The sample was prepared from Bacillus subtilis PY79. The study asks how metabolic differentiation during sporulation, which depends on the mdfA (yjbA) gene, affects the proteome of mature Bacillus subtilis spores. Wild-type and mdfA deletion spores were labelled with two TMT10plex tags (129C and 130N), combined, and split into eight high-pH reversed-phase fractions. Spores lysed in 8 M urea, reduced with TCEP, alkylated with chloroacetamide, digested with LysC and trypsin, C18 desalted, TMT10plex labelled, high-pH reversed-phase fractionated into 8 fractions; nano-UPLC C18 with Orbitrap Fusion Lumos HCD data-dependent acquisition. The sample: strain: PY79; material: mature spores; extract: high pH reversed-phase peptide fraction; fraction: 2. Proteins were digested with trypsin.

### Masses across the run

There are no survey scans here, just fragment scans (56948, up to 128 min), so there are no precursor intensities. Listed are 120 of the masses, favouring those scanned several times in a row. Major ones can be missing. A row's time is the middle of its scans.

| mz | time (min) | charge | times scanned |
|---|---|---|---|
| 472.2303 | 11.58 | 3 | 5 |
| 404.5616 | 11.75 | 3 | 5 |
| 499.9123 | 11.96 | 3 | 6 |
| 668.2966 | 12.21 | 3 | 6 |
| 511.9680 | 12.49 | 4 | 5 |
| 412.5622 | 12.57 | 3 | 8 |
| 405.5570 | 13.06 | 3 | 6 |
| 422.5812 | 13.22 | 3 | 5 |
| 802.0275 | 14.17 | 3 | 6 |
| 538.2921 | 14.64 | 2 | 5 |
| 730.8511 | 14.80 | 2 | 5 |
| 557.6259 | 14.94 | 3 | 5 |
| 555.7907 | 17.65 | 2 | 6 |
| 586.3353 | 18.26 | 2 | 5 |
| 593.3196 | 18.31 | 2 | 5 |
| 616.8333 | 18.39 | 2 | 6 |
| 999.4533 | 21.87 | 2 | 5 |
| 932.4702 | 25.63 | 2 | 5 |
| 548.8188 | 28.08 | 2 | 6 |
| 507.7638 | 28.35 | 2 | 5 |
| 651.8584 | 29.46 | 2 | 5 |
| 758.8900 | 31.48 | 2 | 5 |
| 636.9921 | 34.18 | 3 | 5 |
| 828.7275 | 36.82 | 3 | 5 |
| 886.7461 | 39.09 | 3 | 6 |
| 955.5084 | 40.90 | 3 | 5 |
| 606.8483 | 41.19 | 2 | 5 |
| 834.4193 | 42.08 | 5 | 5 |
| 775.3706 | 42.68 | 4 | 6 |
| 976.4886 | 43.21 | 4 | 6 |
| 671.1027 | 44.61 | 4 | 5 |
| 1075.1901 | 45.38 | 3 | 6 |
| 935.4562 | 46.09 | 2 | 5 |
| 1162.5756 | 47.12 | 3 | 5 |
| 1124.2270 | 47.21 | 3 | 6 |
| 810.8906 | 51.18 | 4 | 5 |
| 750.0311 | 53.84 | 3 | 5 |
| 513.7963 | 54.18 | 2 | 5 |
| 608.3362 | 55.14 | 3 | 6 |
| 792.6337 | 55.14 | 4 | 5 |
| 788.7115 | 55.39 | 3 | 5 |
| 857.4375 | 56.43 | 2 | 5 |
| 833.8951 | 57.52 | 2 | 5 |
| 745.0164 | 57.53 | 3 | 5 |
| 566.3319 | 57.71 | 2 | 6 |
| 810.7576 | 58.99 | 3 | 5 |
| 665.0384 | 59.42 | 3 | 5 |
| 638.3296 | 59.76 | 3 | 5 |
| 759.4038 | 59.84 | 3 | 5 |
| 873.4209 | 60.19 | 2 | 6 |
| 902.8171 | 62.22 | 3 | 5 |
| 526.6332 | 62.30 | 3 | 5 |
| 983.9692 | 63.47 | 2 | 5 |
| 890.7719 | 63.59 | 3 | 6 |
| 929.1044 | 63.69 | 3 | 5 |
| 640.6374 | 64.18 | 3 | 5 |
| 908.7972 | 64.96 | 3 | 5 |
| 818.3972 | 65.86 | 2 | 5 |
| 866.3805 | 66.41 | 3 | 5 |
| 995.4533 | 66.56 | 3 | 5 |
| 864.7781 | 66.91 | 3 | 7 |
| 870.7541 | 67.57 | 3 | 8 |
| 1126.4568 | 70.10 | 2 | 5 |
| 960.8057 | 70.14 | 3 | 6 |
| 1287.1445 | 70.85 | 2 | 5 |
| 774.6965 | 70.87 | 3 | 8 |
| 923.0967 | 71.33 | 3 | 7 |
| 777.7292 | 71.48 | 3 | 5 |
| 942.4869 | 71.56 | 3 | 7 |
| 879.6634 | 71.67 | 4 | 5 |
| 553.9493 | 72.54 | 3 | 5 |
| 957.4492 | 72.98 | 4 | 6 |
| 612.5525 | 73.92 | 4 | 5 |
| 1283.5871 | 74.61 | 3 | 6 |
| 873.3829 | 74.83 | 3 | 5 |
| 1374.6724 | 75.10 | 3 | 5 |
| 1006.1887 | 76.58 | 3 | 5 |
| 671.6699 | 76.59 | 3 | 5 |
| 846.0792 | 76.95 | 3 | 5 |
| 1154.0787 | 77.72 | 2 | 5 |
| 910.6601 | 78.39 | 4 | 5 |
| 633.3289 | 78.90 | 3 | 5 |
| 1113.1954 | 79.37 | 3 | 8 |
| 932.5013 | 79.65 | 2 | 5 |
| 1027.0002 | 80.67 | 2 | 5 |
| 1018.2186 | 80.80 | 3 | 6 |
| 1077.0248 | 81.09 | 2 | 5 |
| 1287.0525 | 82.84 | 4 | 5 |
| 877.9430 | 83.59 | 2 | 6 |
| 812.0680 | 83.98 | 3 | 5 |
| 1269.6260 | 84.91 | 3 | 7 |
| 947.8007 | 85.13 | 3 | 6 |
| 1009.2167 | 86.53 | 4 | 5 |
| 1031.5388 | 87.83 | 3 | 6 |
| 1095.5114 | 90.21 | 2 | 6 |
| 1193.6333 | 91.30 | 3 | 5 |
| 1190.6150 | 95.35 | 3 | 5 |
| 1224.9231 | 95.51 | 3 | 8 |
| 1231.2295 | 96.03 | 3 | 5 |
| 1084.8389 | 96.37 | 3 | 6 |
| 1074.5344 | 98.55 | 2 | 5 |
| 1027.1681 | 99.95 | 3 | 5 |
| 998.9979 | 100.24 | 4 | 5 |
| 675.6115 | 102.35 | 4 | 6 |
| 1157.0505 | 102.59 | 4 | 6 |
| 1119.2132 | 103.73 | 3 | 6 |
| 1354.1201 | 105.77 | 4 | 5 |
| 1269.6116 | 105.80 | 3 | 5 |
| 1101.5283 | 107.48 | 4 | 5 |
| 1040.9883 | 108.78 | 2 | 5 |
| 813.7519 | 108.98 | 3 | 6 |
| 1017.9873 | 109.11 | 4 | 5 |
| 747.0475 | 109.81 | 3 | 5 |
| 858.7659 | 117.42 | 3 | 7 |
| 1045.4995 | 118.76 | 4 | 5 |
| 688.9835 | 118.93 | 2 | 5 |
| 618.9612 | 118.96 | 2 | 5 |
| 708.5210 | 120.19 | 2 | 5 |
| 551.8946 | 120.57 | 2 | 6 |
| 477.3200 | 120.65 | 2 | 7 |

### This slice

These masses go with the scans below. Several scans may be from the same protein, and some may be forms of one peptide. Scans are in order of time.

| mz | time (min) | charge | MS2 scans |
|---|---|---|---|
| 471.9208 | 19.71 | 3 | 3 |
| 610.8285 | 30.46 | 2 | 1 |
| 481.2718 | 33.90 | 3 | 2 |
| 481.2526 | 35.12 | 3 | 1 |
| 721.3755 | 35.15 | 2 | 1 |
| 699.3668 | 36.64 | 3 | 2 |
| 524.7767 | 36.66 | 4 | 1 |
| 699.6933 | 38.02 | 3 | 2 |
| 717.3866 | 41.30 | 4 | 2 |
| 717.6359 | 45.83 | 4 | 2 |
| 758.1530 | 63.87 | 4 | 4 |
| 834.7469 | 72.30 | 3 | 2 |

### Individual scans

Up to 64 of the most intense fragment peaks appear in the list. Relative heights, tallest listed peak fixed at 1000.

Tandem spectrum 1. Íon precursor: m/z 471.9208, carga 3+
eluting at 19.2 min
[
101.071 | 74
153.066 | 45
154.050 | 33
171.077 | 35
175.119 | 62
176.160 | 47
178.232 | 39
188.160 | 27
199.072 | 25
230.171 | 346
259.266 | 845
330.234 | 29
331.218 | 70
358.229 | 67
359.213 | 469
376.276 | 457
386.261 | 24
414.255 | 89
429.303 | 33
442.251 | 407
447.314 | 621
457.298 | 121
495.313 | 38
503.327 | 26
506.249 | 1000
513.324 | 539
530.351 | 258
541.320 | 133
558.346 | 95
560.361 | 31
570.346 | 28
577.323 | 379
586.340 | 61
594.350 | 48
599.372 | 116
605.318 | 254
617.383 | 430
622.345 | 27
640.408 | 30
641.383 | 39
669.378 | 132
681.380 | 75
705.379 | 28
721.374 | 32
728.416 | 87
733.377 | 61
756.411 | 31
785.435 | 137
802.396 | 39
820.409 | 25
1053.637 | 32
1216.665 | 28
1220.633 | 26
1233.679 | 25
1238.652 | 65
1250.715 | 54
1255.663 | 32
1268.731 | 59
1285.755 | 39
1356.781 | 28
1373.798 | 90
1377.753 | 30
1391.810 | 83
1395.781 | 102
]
Suggested sequence: [TMT6plex]-EM[Oxidation]VQSM[Oxidation]AK[TMT6plex]
Posterior probability: 99%
Labelled peaks: 376.276: y1; 447.314: y2; 594.350: y3; 681.380: y4; 359.213: b1; 506.249: b2; 605.318: b3; 733.377: b4; 820.409: b5; 429.303: y2-H2O; 530.351: y3-CH4SO; 617.383: y4-CH4SO; 442.251: b2-CH4SO; 541.320: b3-CH4SO; 669.378: b4-CH4SO; 756.411: b5-CH4SO; 802.396: b5-H2O; 331.218: a1; 577.323: a3; 705.379: a4; 101.071: imm(Q); 230.171: intact tag

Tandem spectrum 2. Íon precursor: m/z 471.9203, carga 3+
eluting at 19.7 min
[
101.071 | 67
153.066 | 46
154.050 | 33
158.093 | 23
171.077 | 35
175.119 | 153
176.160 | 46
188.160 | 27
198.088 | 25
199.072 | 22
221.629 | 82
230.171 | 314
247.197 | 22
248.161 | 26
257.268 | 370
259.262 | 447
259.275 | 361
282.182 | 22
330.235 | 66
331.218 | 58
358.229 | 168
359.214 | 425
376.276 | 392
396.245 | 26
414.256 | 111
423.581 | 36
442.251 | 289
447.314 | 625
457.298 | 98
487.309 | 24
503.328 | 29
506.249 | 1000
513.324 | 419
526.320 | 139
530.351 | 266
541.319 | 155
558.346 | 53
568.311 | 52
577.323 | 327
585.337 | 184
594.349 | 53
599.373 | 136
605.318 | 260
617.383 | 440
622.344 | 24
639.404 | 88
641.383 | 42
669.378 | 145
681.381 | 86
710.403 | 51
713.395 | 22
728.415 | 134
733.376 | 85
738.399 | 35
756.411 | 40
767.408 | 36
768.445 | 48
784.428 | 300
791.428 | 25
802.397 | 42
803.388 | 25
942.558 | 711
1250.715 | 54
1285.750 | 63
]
Same precursor as scan 1. The peaks in common include that scan's b1, b2, b3, b4, y1, y2, y3 and y4.
Suggested sequence: [TMT6plex]-EM[Oxidation]VQSM[Oxidation]AK[TMT6plex]
Posterior probability: 99%
Labelled peaks: 376.276: y1; 447.314: y2; 594.349: y3; 681.381: y4; 359.214: b1; 506.249: b2; 605.318: b3; 733.376: b4; 530.351: y3-CH4SO; 617.383: y4-CH4SO; 791.428: y5-H2O; 442.251: b2-CH4SO; 541.319: b3-CH4SO; 669.378: b4-CH4SO; 756.411: b5-CH4SO; 802.397: b5-H2O; 803.388: b5-NH3; 331.218: a1; 577.323: a3; 101.071: imm(Q); 230.171: intact tag

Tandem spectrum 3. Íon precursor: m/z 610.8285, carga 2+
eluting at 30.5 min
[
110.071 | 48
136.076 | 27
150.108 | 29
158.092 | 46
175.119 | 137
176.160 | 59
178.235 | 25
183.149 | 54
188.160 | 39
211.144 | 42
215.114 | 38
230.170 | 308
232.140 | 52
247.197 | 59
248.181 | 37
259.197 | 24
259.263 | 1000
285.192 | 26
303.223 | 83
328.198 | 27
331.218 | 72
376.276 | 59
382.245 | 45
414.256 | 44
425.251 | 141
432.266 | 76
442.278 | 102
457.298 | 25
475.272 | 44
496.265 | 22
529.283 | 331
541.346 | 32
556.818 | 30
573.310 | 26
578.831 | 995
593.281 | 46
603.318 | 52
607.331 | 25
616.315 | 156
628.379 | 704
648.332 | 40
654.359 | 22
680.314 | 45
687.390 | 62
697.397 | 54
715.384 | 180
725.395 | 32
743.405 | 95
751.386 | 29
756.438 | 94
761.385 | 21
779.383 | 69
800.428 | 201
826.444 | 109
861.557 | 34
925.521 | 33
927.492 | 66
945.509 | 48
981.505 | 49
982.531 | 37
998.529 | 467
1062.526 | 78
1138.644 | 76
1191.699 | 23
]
Suggested sequence: [TMT6plex]-TM[Oxidation]N[Deamidated]SVPLGR
Posterior probability: 99%
Labelled peaks: 175.119: y1; 232.140: y2; 442.278: y4; 541.346: y5; 628.379: y6; 743.405: y7; 331.218: b1; 593.281: b3; 680.314: b4; 779.383: b5; 158.092: y1-NH3; 215.114: y2-NH3; 328.198: y3-NH3; 425.251: y4-NH3; 725.395: y7-H2O; 826.444: y8-CH4SO; 414.256: b2-CH4SO; 529.283: b3-CH4SO; 616.315: b4-CH4SO; 715.384: b5-CH4SO; 925.521: b7-CH4SO; 303.223: a1; 751.386: a5; 578.831: prec-CH4SO²⁺; 230.170: intact tag

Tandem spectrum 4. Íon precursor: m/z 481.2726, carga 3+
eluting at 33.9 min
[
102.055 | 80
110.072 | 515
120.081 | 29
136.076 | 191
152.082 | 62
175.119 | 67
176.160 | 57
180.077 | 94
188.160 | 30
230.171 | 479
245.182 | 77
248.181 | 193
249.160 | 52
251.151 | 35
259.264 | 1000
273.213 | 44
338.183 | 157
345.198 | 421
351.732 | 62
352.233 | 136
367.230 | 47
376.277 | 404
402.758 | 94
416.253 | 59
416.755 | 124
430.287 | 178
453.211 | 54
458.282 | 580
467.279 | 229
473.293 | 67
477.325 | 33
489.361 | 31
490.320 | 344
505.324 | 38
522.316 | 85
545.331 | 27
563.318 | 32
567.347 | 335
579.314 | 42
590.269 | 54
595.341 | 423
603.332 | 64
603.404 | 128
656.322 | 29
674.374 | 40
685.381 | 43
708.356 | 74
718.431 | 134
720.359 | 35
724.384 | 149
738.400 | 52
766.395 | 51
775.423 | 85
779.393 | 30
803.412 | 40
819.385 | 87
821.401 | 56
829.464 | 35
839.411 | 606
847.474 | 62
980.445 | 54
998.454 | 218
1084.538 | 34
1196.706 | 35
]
Suggested sequence: [TMT6plex]-DIHEDINK[TMT6plex]
Posterior probability: 99%
Labelled peaks: 376.277: y1; 490.320: y2; 603.404: y3; 718.431: y4; 847.474: y5; 345.198: b1; 458.282: b2; 595.341: b3; 724.384: b4; 839.411: b5; 473.293: y2-NH3; 829.464: y5-H2O; 821.401: b5-H2O; 430.287: a2; 567.347: a3; 251.151: internal-IH; 102.055: imm(E); 110.072: imm(H); 230.171: intact tag

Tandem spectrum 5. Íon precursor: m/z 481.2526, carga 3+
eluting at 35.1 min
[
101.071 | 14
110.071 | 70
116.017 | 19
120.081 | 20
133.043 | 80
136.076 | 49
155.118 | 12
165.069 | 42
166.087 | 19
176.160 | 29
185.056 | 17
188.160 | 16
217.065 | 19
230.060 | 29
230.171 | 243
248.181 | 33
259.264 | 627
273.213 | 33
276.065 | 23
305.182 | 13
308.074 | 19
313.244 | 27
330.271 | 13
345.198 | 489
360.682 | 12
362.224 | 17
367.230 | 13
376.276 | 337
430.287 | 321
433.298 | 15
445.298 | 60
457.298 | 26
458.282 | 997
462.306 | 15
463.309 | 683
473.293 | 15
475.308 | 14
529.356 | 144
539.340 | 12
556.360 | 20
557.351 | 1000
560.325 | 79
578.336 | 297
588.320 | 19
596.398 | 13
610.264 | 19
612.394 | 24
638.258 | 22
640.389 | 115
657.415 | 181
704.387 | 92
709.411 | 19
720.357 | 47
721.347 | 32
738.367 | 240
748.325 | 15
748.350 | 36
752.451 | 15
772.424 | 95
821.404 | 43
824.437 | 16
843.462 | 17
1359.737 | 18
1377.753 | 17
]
Suggested sequence: [TMT6plex]-DIVM[Oxidation]C[Carbamidomethyl]DSK[TMT6plex]
Posterior probability: 99%
Labelled peaks: 376.276: y1; 463.309: y2; 578.336: y3; 738.367: y4; 345.198: b1; 458.282: b2; 557.351: b3; 704.387: b4; 445.298: y2-H2O; 560.325: y3-H2O; 720.357: y4-H2O; 721.347: y4-NH3; 360.682: y4-H2O²⁺; 821.404: y5-CH4SO; 539.340: b3-H2O; 640.389: b4-CH4SO; 430.287: a2; 529.356: a3; 276.065: internal-C[Carbamidomethyl]D; 308.074: internal-M[Oxidation]C[Carbamidomethyl]; 133.043: imm(C(cam)); 230.171: intact tag

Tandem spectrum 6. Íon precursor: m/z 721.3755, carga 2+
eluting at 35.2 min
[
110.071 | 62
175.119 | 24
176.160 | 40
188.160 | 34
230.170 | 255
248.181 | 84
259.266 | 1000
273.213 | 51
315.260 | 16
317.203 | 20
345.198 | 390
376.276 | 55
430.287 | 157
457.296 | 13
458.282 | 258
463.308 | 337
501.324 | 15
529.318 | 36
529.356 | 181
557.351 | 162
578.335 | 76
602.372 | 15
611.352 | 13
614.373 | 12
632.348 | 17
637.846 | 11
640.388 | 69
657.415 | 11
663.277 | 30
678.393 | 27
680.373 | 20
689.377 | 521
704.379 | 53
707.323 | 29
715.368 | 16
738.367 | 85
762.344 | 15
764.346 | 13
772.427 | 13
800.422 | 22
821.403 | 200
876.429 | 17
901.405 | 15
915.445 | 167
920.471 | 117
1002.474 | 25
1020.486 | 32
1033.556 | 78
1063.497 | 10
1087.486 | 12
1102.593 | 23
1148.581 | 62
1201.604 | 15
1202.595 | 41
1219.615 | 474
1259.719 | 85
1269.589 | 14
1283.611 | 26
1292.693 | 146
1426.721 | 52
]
Same neutral mass as scan 5, in a different charge state and at about the same time. Shared peaks include scan 5's b1, b2, b3, y1, y2, y3 and y4.
Suggested sequence: [TMT6plex]-DIVM[Oxidation]C[Carbamidomethyl]DSK[TMT6plex]
Posterior probability: 99%
Labelled peaks: 376.276: y1; 463.308: y2; 578.335: y3; 738.367: y4; 345.198: b1; 458.282: b2; 557.351: b3; 821.403: y5-CH4SO; 920.471: y6-CH4SO; 1033.556: y7-CH4SO; 640.388: b4-CH4SO; 800.422: b5-CH4SO; 915.445: b6-CH4SO; 1002.474: b7-CH4SO; 317.203: a1; 430.287: a2; 529.356: a3; 689.377: prec-CH4SO²⁺; 230.170: intact tag

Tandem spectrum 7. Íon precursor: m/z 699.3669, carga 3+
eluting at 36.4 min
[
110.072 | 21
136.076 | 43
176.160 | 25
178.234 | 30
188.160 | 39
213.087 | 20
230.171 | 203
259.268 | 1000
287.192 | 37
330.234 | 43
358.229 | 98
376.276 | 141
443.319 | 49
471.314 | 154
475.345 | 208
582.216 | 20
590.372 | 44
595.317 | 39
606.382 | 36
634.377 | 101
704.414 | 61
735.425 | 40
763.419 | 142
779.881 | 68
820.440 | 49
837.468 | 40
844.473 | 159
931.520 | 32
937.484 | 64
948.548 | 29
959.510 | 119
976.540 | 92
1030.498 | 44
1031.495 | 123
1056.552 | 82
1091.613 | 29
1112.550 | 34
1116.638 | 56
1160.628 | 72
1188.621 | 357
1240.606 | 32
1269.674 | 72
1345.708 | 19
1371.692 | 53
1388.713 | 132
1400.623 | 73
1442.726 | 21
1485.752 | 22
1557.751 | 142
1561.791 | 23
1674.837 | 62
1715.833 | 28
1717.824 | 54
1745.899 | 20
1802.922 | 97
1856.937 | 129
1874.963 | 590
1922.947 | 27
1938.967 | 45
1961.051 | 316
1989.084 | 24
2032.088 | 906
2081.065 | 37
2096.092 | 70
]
Suggested sequence: [TMT6plex]-GAIYEGRPN[Deamidated]GM[Oxidation]NDVK[TMT6plex]
Posterior probability: 98%
Labelled peaks: 376.276: y1; 475.345: y2; 590.372: y3; 704.414: y4; 287.192: b1; 358.229: b2; 471.314: b3; 634.377: b4; 763.419: b5; 820.440: b6; 976.540: b7; 1188.621: b9; 844.473: y6-CH4SO; 1056.552: y8-CH4SO; 1269.674: y10-CH4SO; 1561.791: y12-CH4SO; 1745.899: y14-CH4SO; 959.510: b7-NH3; 1442.726: b12-CH4SO; 1557.751: b13-CH4SO; 330.234: a2; 443.319: a3; 606.382: a4; 735.425: a5; 948.548: a7; 1160.628: a9; 2096.092: prec; 136.076: imm(Y); 230.171: intact tag

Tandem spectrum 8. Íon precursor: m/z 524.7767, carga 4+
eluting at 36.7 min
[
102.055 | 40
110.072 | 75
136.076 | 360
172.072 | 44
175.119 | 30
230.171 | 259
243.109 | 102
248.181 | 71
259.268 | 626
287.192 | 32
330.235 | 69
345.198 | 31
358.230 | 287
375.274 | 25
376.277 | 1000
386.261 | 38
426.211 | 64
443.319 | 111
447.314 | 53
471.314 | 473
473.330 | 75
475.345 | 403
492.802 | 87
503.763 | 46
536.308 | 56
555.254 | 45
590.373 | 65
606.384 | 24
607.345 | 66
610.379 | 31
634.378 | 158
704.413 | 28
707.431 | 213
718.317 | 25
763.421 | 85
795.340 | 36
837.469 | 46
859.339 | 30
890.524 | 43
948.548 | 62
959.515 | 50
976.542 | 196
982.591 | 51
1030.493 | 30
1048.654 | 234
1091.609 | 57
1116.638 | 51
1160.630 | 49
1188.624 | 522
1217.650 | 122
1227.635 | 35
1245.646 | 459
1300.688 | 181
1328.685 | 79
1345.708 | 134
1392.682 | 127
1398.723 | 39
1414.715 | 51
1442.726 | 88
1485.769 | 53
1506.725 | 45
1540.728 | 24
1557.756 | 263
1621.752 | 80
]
Same neutral mass as scan 7, in a different charge state and at about the same time. Shared peaks include scan 7's b4, b5, b7, b9, y1, y2, y3 and y4.
Suggested sequence: [TMT6plex]-GAIYEGRPN[Deamidated]GM[Oxidation]NDVK[TMT6plex]
Posterior probability: 98%
Labelled peaks: 376.277: y1; 475.345: y2; 590.373: y3; 704.413: y4; 287.192: b1; 358.230: b2; 471.314: b3; 634.378: b4; 763.421: b5; 976.542: b7; 1188.624: b9; 1245.646: b10; 1392.682: b11; 1506.725: b12; 1621.752: b13; 1398.723: y11-CH4SO; 959.515: b7-NH3; 1227.635: b10-H2O; 1328.685: b11-CH4SO; 1442.726: b12-CH4SO; 1557.756: b13-CH4SO; 330.235: a2; 443.319: a3; 606.384: a4; 948.548: a7; 1160.630: a9; 1217.650: a10; 426.211: internal-GRPN[Deamidated]; 102.055: imm(E); 136.076: imm(Y); 230.171: intact tag

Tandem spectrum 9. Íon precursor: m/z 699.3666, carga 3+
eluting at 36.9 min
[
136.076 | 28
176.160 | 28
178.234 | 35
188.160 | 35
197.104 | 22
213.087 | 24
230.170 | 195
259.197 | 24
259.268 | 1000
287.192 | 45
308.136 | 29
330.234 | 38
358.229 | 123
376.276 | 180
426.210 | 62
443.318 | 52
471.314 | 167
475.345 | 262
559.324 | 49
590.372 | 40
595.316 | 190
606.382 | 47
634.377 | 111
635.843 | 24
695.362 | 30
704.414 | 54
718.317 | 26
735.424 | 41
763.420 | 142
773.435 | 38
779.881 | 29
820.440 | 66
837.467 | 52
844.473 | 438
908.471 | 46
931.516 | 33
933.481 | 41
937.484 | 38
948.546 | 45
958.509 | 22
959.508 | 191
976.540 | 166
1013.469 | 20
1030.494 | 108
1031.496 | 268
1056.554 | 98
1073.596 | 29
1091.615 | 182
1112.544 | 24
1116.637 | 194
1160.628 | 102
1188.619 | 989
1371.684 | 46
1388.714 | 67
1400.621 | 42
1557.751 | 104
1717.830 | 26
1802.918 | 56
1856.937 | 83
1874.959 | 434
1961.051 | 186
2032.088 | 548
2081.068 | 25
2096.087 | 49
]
The same neutral mass as scan 8, in a different charge state and at about the same time. Recurring here: that scan's b4, b5, b7, b9, y1, y2, y3 and y4.
Suggested sequence: [TMT6plex]-GAIYEGRPN[Deamidated]GM[Oxidation]NDVK[TMT6plex]
Posterior probability: 90%
Labelled peaks: 376.276: y1; 475.345: y2; 590.372: y3; 704.414: y4; 908.471: y6; 287.192: b1; 358.229: b2; 471.314: b3; 634.377: b4; 763.420: b5; 820.440: b6; 976.540: b7; 1073.596: b8; 1188.619: b9; 844.473: y6-CH4SO; 1056.554: y8-CH4SO; 959.508: b7-NH3; 1557.751: b13-CH4SO; 259.197: a1; 330.234: a2; 443.318: a3; 606.382: a4; 735.424: a5; 948.546: a7; 1160.628: a9; 2096.087: prec; 426.210: internal-GRPN[Deamidated]; 136.076: imm(Y); 230.170: intact tag

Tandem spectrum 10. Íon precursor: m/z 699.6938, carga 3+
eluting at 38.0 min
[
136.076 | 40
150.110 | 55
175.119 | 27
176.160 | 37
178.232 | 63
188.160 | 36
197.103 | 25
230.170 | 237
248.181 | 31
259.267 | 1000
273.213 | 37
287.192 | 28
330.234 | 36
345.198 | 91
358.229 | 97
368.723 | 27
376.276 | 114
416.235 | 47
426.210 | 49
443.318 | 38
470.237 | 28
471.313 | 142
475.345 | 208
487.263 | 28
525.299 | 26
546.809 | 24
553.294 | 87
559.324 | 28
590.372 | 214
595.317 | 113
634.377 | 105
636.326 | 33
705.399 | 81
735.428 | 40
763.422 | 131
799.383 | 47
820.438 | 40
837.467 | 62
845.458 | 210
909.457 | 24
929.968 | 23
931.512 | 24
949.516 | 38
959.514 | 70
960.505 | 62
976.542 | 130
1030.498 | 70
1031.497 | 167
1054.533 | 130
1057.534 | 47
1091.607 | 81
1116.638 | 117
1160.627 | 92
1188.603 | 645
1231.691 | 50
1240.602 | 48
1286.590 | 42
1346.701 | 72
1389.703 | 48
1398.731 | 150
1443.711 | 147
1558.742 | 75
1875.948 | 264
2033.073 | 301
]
Compared with scan 7, the neutral mass is about 0.98 Da heavier. The peaks in common include scan 7's b3, b4, b5, b6, b7, y1, y2 and y3. Moved by the same mass: that scan's y4 to 705.399.
Suggested sequence: [TMT6plex]-GAIYEGRPN[Deamidated]GM[Oxidation]N[Deamidated]DVK[TMT6plex]
Posterior probability: 95%
Labelled peaks: 376.276: y1; 475.345: y2; 590.372: y3; 705.399: y4; 909.457: y6; 287.192: b1; 358.229: b2; 471.313: b3; 634.377: b4; 763.422: b5; 820.438: b6; 976.542: b7; 845.458: y6-CH4SO; 1057.534: y8-CH4SO; 959.514: b7-NH3; 1443.711: b12-CH4SO; 1558.742: b13-CH4SO; 330.234: a2; 443.318: a3; 735.428: a5; 426.210: internal-GRPN[Deamidated]; 136.076: imm(Y); 230.170: intact tag

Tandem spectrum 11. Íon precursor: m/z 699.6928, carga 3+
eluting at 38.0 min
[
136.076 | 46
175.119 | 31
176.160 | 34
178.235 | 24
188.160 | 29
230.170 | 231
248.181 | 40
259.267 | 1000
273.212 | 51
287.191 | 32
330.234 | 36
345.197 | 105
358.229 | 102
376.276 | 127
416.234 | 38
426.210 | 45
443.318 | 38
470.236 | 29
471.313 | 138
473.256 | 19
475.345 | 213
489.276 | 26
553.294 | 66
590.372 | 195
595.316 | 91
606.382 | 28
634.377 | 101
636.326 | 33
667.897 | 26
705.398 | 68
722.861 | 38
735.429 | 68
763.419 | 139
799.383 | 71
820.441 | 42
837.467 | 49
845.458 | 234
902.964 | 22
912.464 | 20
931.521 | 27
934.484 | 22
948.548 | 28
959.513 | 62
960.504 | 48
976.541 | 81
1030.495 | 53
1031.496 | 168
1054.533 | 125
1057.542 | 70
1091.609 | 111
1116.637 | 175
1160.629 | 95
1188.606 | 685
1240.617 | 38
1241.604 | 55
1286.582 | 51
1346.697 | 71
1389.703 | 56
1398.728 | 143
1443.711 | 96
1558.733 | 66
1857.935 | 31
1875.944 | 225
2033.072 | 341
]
Same precursor as scan 10 and at about the same time. The peaks in common include scan 10's b4, b5, b6, b7, y1, y2, y3 and y4.
Suggested sequence: [TMT6plex]-GAIYEGRPN[Deamidated]GM[Oxidation]N[Deamidated]DVK[TMT6plex]
Posterior probability: 95%
Labelled peaks: 376.276: y1; 475.345: y2; 590.372: y3; 705.398: y4; 287.191: b1; 358.229: b2; 471.313: b3; 634.377: b4; 763.419: b5; 820.441: b6; 976.541: b7; 845.458: y6-CH4SO; 1057.542: y8-CH4SO; 959.513: b7-NH3; 1443.711: b12-CH4SO; 1558.733: b13-CH4SO; 330.234: a2; 443.318: a3; 606.382: a4; 735.429: a5; 948.548: a7; 426.210: internal-GRPN[Deamidated]; 136.076: imm(Y); 230.170: intact tag

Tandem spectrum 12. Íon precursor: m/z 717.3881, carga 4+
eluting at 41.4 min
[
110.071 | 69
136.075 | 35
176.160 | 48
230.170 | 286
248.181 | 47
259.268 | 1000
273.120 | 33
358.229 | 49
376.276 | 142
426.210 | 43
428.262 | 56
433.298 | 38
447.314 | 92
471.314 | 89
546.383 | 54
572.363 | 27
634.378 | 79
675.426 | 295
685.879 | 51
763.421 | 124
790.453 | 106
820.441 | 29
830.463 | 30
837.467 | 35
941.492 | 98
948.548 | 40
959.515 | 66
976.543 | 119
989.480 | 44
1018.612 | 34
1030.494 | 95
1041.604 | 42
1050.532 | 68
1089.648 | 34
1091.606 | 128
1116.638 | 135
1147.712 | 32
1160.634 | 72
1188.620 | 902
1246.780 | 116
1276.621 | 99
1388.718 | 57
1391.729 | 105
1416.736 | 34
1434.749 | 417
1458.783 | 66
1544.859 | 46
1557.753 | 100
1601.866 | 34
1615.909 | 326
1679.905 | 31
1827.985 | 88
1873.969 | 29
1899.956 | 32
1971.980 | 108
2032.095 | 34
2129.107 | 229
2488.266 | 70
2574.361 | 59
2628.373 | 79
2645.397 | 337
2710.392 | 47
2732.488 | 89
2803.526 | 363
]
Compared with scan 10, the neutral mass is about 769.46 Da heavier. The peaks in common include scan 10's b2, b3, b4, b5, b6, b7 and y1.
Suggested sequence: [TMT6plex]-GAIYEGRPNGM[Oxidation]NDVK[TMT6plex]N[Deamidated]EVAK[TMT6plex]
Posterior probability: 98%
Labelled peaks: 376.276: y1; 447.314: y2; 546.383: y3; 675.426: y4; 790.453: y5; 1147.712: y6; 1246.780: y7; 1679.905: y11; 358.229: b2; 471.314: b3; 634.378: b4; 763.421: b5; 820.441: b6; 976.543: b7; 1615.909: y11-CH4SO; 1873.969: y13-NH3; 959.515: b7-NH3; 948.548: a7; 136.075: imm(Y); 230.170: intact tag

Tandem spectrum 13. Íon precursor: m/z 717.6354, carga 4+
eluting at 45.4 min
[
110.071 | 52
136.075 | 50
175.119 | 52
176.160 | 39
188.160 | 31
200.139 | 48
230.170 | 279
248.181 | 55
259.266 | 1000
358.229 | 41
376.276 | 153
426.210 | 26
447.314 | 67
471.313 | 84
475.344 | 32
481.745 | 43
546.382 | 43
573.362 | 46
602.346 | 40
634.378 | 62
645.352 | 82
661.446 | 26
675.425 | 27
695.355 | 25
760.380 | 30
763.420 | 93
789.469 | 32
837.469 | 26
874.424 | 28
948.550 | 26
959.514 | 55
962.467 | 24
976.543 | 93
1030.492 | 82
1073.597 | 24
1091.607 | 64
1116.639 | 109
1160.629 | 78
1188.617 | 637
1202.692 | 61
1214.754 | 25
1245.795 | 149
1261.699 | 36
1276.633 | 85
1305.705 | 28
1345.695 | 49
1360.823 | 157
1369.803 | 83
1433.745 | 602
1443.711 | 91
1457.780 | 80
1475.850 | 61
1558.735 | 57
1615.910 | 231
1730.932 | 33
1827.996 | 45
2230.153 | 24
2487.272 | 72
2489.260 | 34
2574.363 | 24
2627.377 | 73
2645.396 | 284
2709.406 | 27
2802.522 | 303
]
Compared with scan 12, this peptide measures about 0.99 Da heavier. Shared peaks include scan 12's b3, b4, b5, b7, y1, y2, y3 and y4.
Suggested sequence: [TMT6plex]-GAIYEGRPN[Deamidated]GM[Oxidation]N[Deamidated]DVK[TMT6plex]NEVAK[TMT6plex]
Posterior probability: 95%
Labelled peaks: 376.276: y1; 447.314: y2; 546.382: y3; 675.425: y4; 789.469: y5; 1245.795: y7; 1360.823: y8; 1475.850: y9; 358.229: b2; 471.313: b3; 634.378: b4; 763.420: b5; 976.543: b7; 1073.597: b8; 1188.617: b9; 1615.910: y11-CH4SO; 1730.932: y12-CH4SO; 1827.996: y13-CH4SO; 959.514: b7-NH3; 1443.711: b12-CH4SO; 1558.735: b13-CH4SO; 948.550: a7; 1160.629: a9; 426.210: internal-GRPN[Deamidated]; 136.075: imm(Y); 230.170: intact tag

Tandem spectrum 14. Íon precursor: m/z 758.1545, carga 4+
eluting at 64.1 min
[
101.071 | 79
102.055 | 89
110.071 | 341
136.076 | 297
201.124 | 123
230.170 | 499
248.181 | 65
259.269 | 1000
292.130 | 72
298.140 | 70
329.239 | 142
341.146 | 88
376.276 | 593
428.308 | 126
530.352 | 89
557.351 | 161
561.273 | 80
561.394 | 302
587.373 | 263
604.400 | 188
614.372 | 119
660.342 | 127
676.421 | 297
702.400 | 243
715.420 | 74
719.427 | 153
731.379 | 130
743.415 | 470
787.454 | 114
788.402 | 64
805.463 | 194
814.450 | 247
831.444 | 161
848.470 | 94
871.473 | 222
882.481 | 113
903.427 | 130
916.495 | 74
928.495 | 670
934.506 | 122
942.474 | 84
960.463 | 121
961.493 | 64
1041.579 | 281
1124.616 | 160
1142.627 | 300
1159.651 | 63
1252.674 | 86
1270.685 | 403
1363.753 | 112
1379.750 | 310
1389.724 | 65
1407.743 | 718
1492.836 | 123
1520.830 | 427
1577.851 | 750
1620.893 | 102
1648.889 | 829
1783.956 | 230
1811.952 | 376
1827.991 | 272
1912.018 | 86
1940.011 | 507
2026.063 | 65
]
Suggested sequence: DLSLAYSPGVAEPC[Carbamidomethyl]K[TMT6plex]DIHEDINK[TMT6plex]
Posterior probability: 50%
Lower-ranked matches: anything else (50%)
Labelled peaks: 376.276: y1; 934.506: y21³⁺; 298.140: b3-H2O; 201.124: a2; 102.055: imm(E); 110.071: imm(H); 136.076: imm(Y); 230.170: intact tag

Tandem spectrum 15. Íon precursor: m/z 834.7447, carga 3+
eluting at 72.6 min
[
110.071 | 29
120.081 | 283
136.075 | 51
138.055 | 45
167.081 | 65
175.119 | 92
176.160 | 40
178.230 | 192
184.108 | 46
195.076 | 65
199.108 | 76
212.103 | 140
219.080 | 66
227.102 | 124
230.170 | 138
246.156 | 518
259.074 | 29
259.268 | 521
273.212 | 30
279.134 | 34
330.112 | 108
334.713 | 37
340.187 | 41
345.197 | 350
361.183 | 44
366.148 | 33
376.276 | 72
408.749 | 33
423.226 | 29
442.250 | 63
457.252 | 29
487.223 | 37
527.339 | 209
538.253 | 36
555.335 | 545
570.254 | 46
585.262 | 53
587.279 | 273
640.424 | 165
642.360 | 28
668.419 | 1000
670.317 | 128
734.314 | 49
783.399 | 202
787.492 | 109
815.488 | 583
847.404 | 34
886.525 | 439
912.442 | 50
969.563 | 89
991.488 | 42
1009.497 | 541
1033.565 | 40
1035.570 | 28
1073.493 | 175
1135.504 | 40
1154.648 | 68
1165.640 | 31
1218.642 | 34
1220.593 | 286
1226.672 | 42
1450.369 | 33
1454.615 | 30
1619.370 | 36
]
Suggested sequence: [TMT6plex]-DPIIFAM[Oxidation]ANPNPEIM[Oxidation]PEDAR
Posterior probability: 99%
Labelled peaks: 175.119: y1; 246.156: y2; 361.183: y3; 587.279: y5; 734.314: y6; 847.404: y7; 1073.493: y9; 345.197: b1; 442.250: b2; 555.335: b3; 668.419: b4; 815.488: b5; 886.525: b6; 1033.565: b7; 1218.642: b9; 570.254: y5-NH3; 670.317: y6-CH4SO; 783.399: y7-CH4SO; 912.442: y8-CH4SO; 1009.497: y9-CH4SO; 585.262: y10-H2O²⁺; 1220.593: y11-CH4SO; 969.563: b7-CH4SO; 1154.648: b9-CH4SO; 527.339: a3; 640.424: a4; 787.492: a5; 184.108: internal-NP-CO; 199.108: internal-PE-CO; 212.103: internal-NP; 219.080: internal-AM[Oxidation]; 227.102: internal-PE; 340.187: internal-PEI; 366.148: internal-FAM[Oxidation]; 487.223: internal-PEIM[Oxidation]; 120.081: imm(F); 230.170: intact tag

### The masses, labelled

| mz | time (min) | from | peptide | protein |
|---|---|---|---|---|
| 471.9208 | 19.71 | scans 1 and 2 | [TMT6plex]-EM[Oxidation]VQSM[Oxidation]AK[TMT6plex] | ytsJ |
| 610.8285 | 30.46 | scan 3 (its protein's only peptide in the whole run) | [TMT6plex]-TM[Oxidation]N[Deamidated]SVPLGR | fadH (rests on one peptide) |
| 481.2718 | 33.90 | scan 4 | [TMT6plex]-DIHEDINK[TMT6plex] | ytsJ |
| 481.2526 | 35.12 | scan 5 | [TMT6plex]-DIVM[Oxidation]C[Carbamidomethyl]DSK[TMT6plex] | ytsJ |
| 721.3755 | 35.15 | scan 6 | [TMT6plex]-DIVM[Oxidation]C[Carbamidomethyl]DSK[TMT6plex] | ytsJ |
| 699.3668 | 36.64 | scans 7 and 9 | [TMT6plex]-GAIYEGRPN[Deamidated]GM[Oxidation]NDVK[TMT6plex] | ytsJ |
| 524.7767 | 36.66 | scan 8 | [TMT6plex]-GAIYEGRPN[Deamidated]GM[Oxidation]NDVK[TMT6plex] | ytsJ |
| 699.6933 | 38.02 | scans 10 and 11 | [TMT6plex]-GAIYEGRPN[Deamidated]GM[Oxidation]N[Deamidated]DVK[TMT6plex] | ytsJ |
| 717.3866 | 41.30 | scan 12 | [TMT6plex]-GAIYEGRPNGM[Oxidation]NDVK[TMT6plex]N[Deamidated]EVAK[TMT6plex] | ytsJ |
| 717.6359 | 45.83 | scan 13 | [TMT6plex]-GAIYEGRPN[Deamidated]GM[Oxidation]N[Deamidated]DVK[TMT6plex]NEVAK[TMT6plex] | ytsJ |
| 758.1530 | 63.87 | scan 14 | DLSLAYSPGVAEPC[Carbamidomethyl]K[TMT6plex]DIHEDINK[TMT6plex] (uncertain) | ytsJ, if the peptide is right |
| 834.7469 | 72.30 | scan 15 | [TMT6plex]-DPIIFAM[Oxidation]ANPNPEIM[Oxidation]PEDAR | ytsJ |

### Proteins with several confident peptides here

- Scans 1, 2, 4, 5, 6, 7, 8, 9, 10, 11, 12, 13 and 15: 6 peptides of Bifunctional malic/malolactic enzyme (ytsJ, O34962). These scans cover residues 46-53, 210-237 and 270-297 of its 410 residues. Scan 14 may belong here too.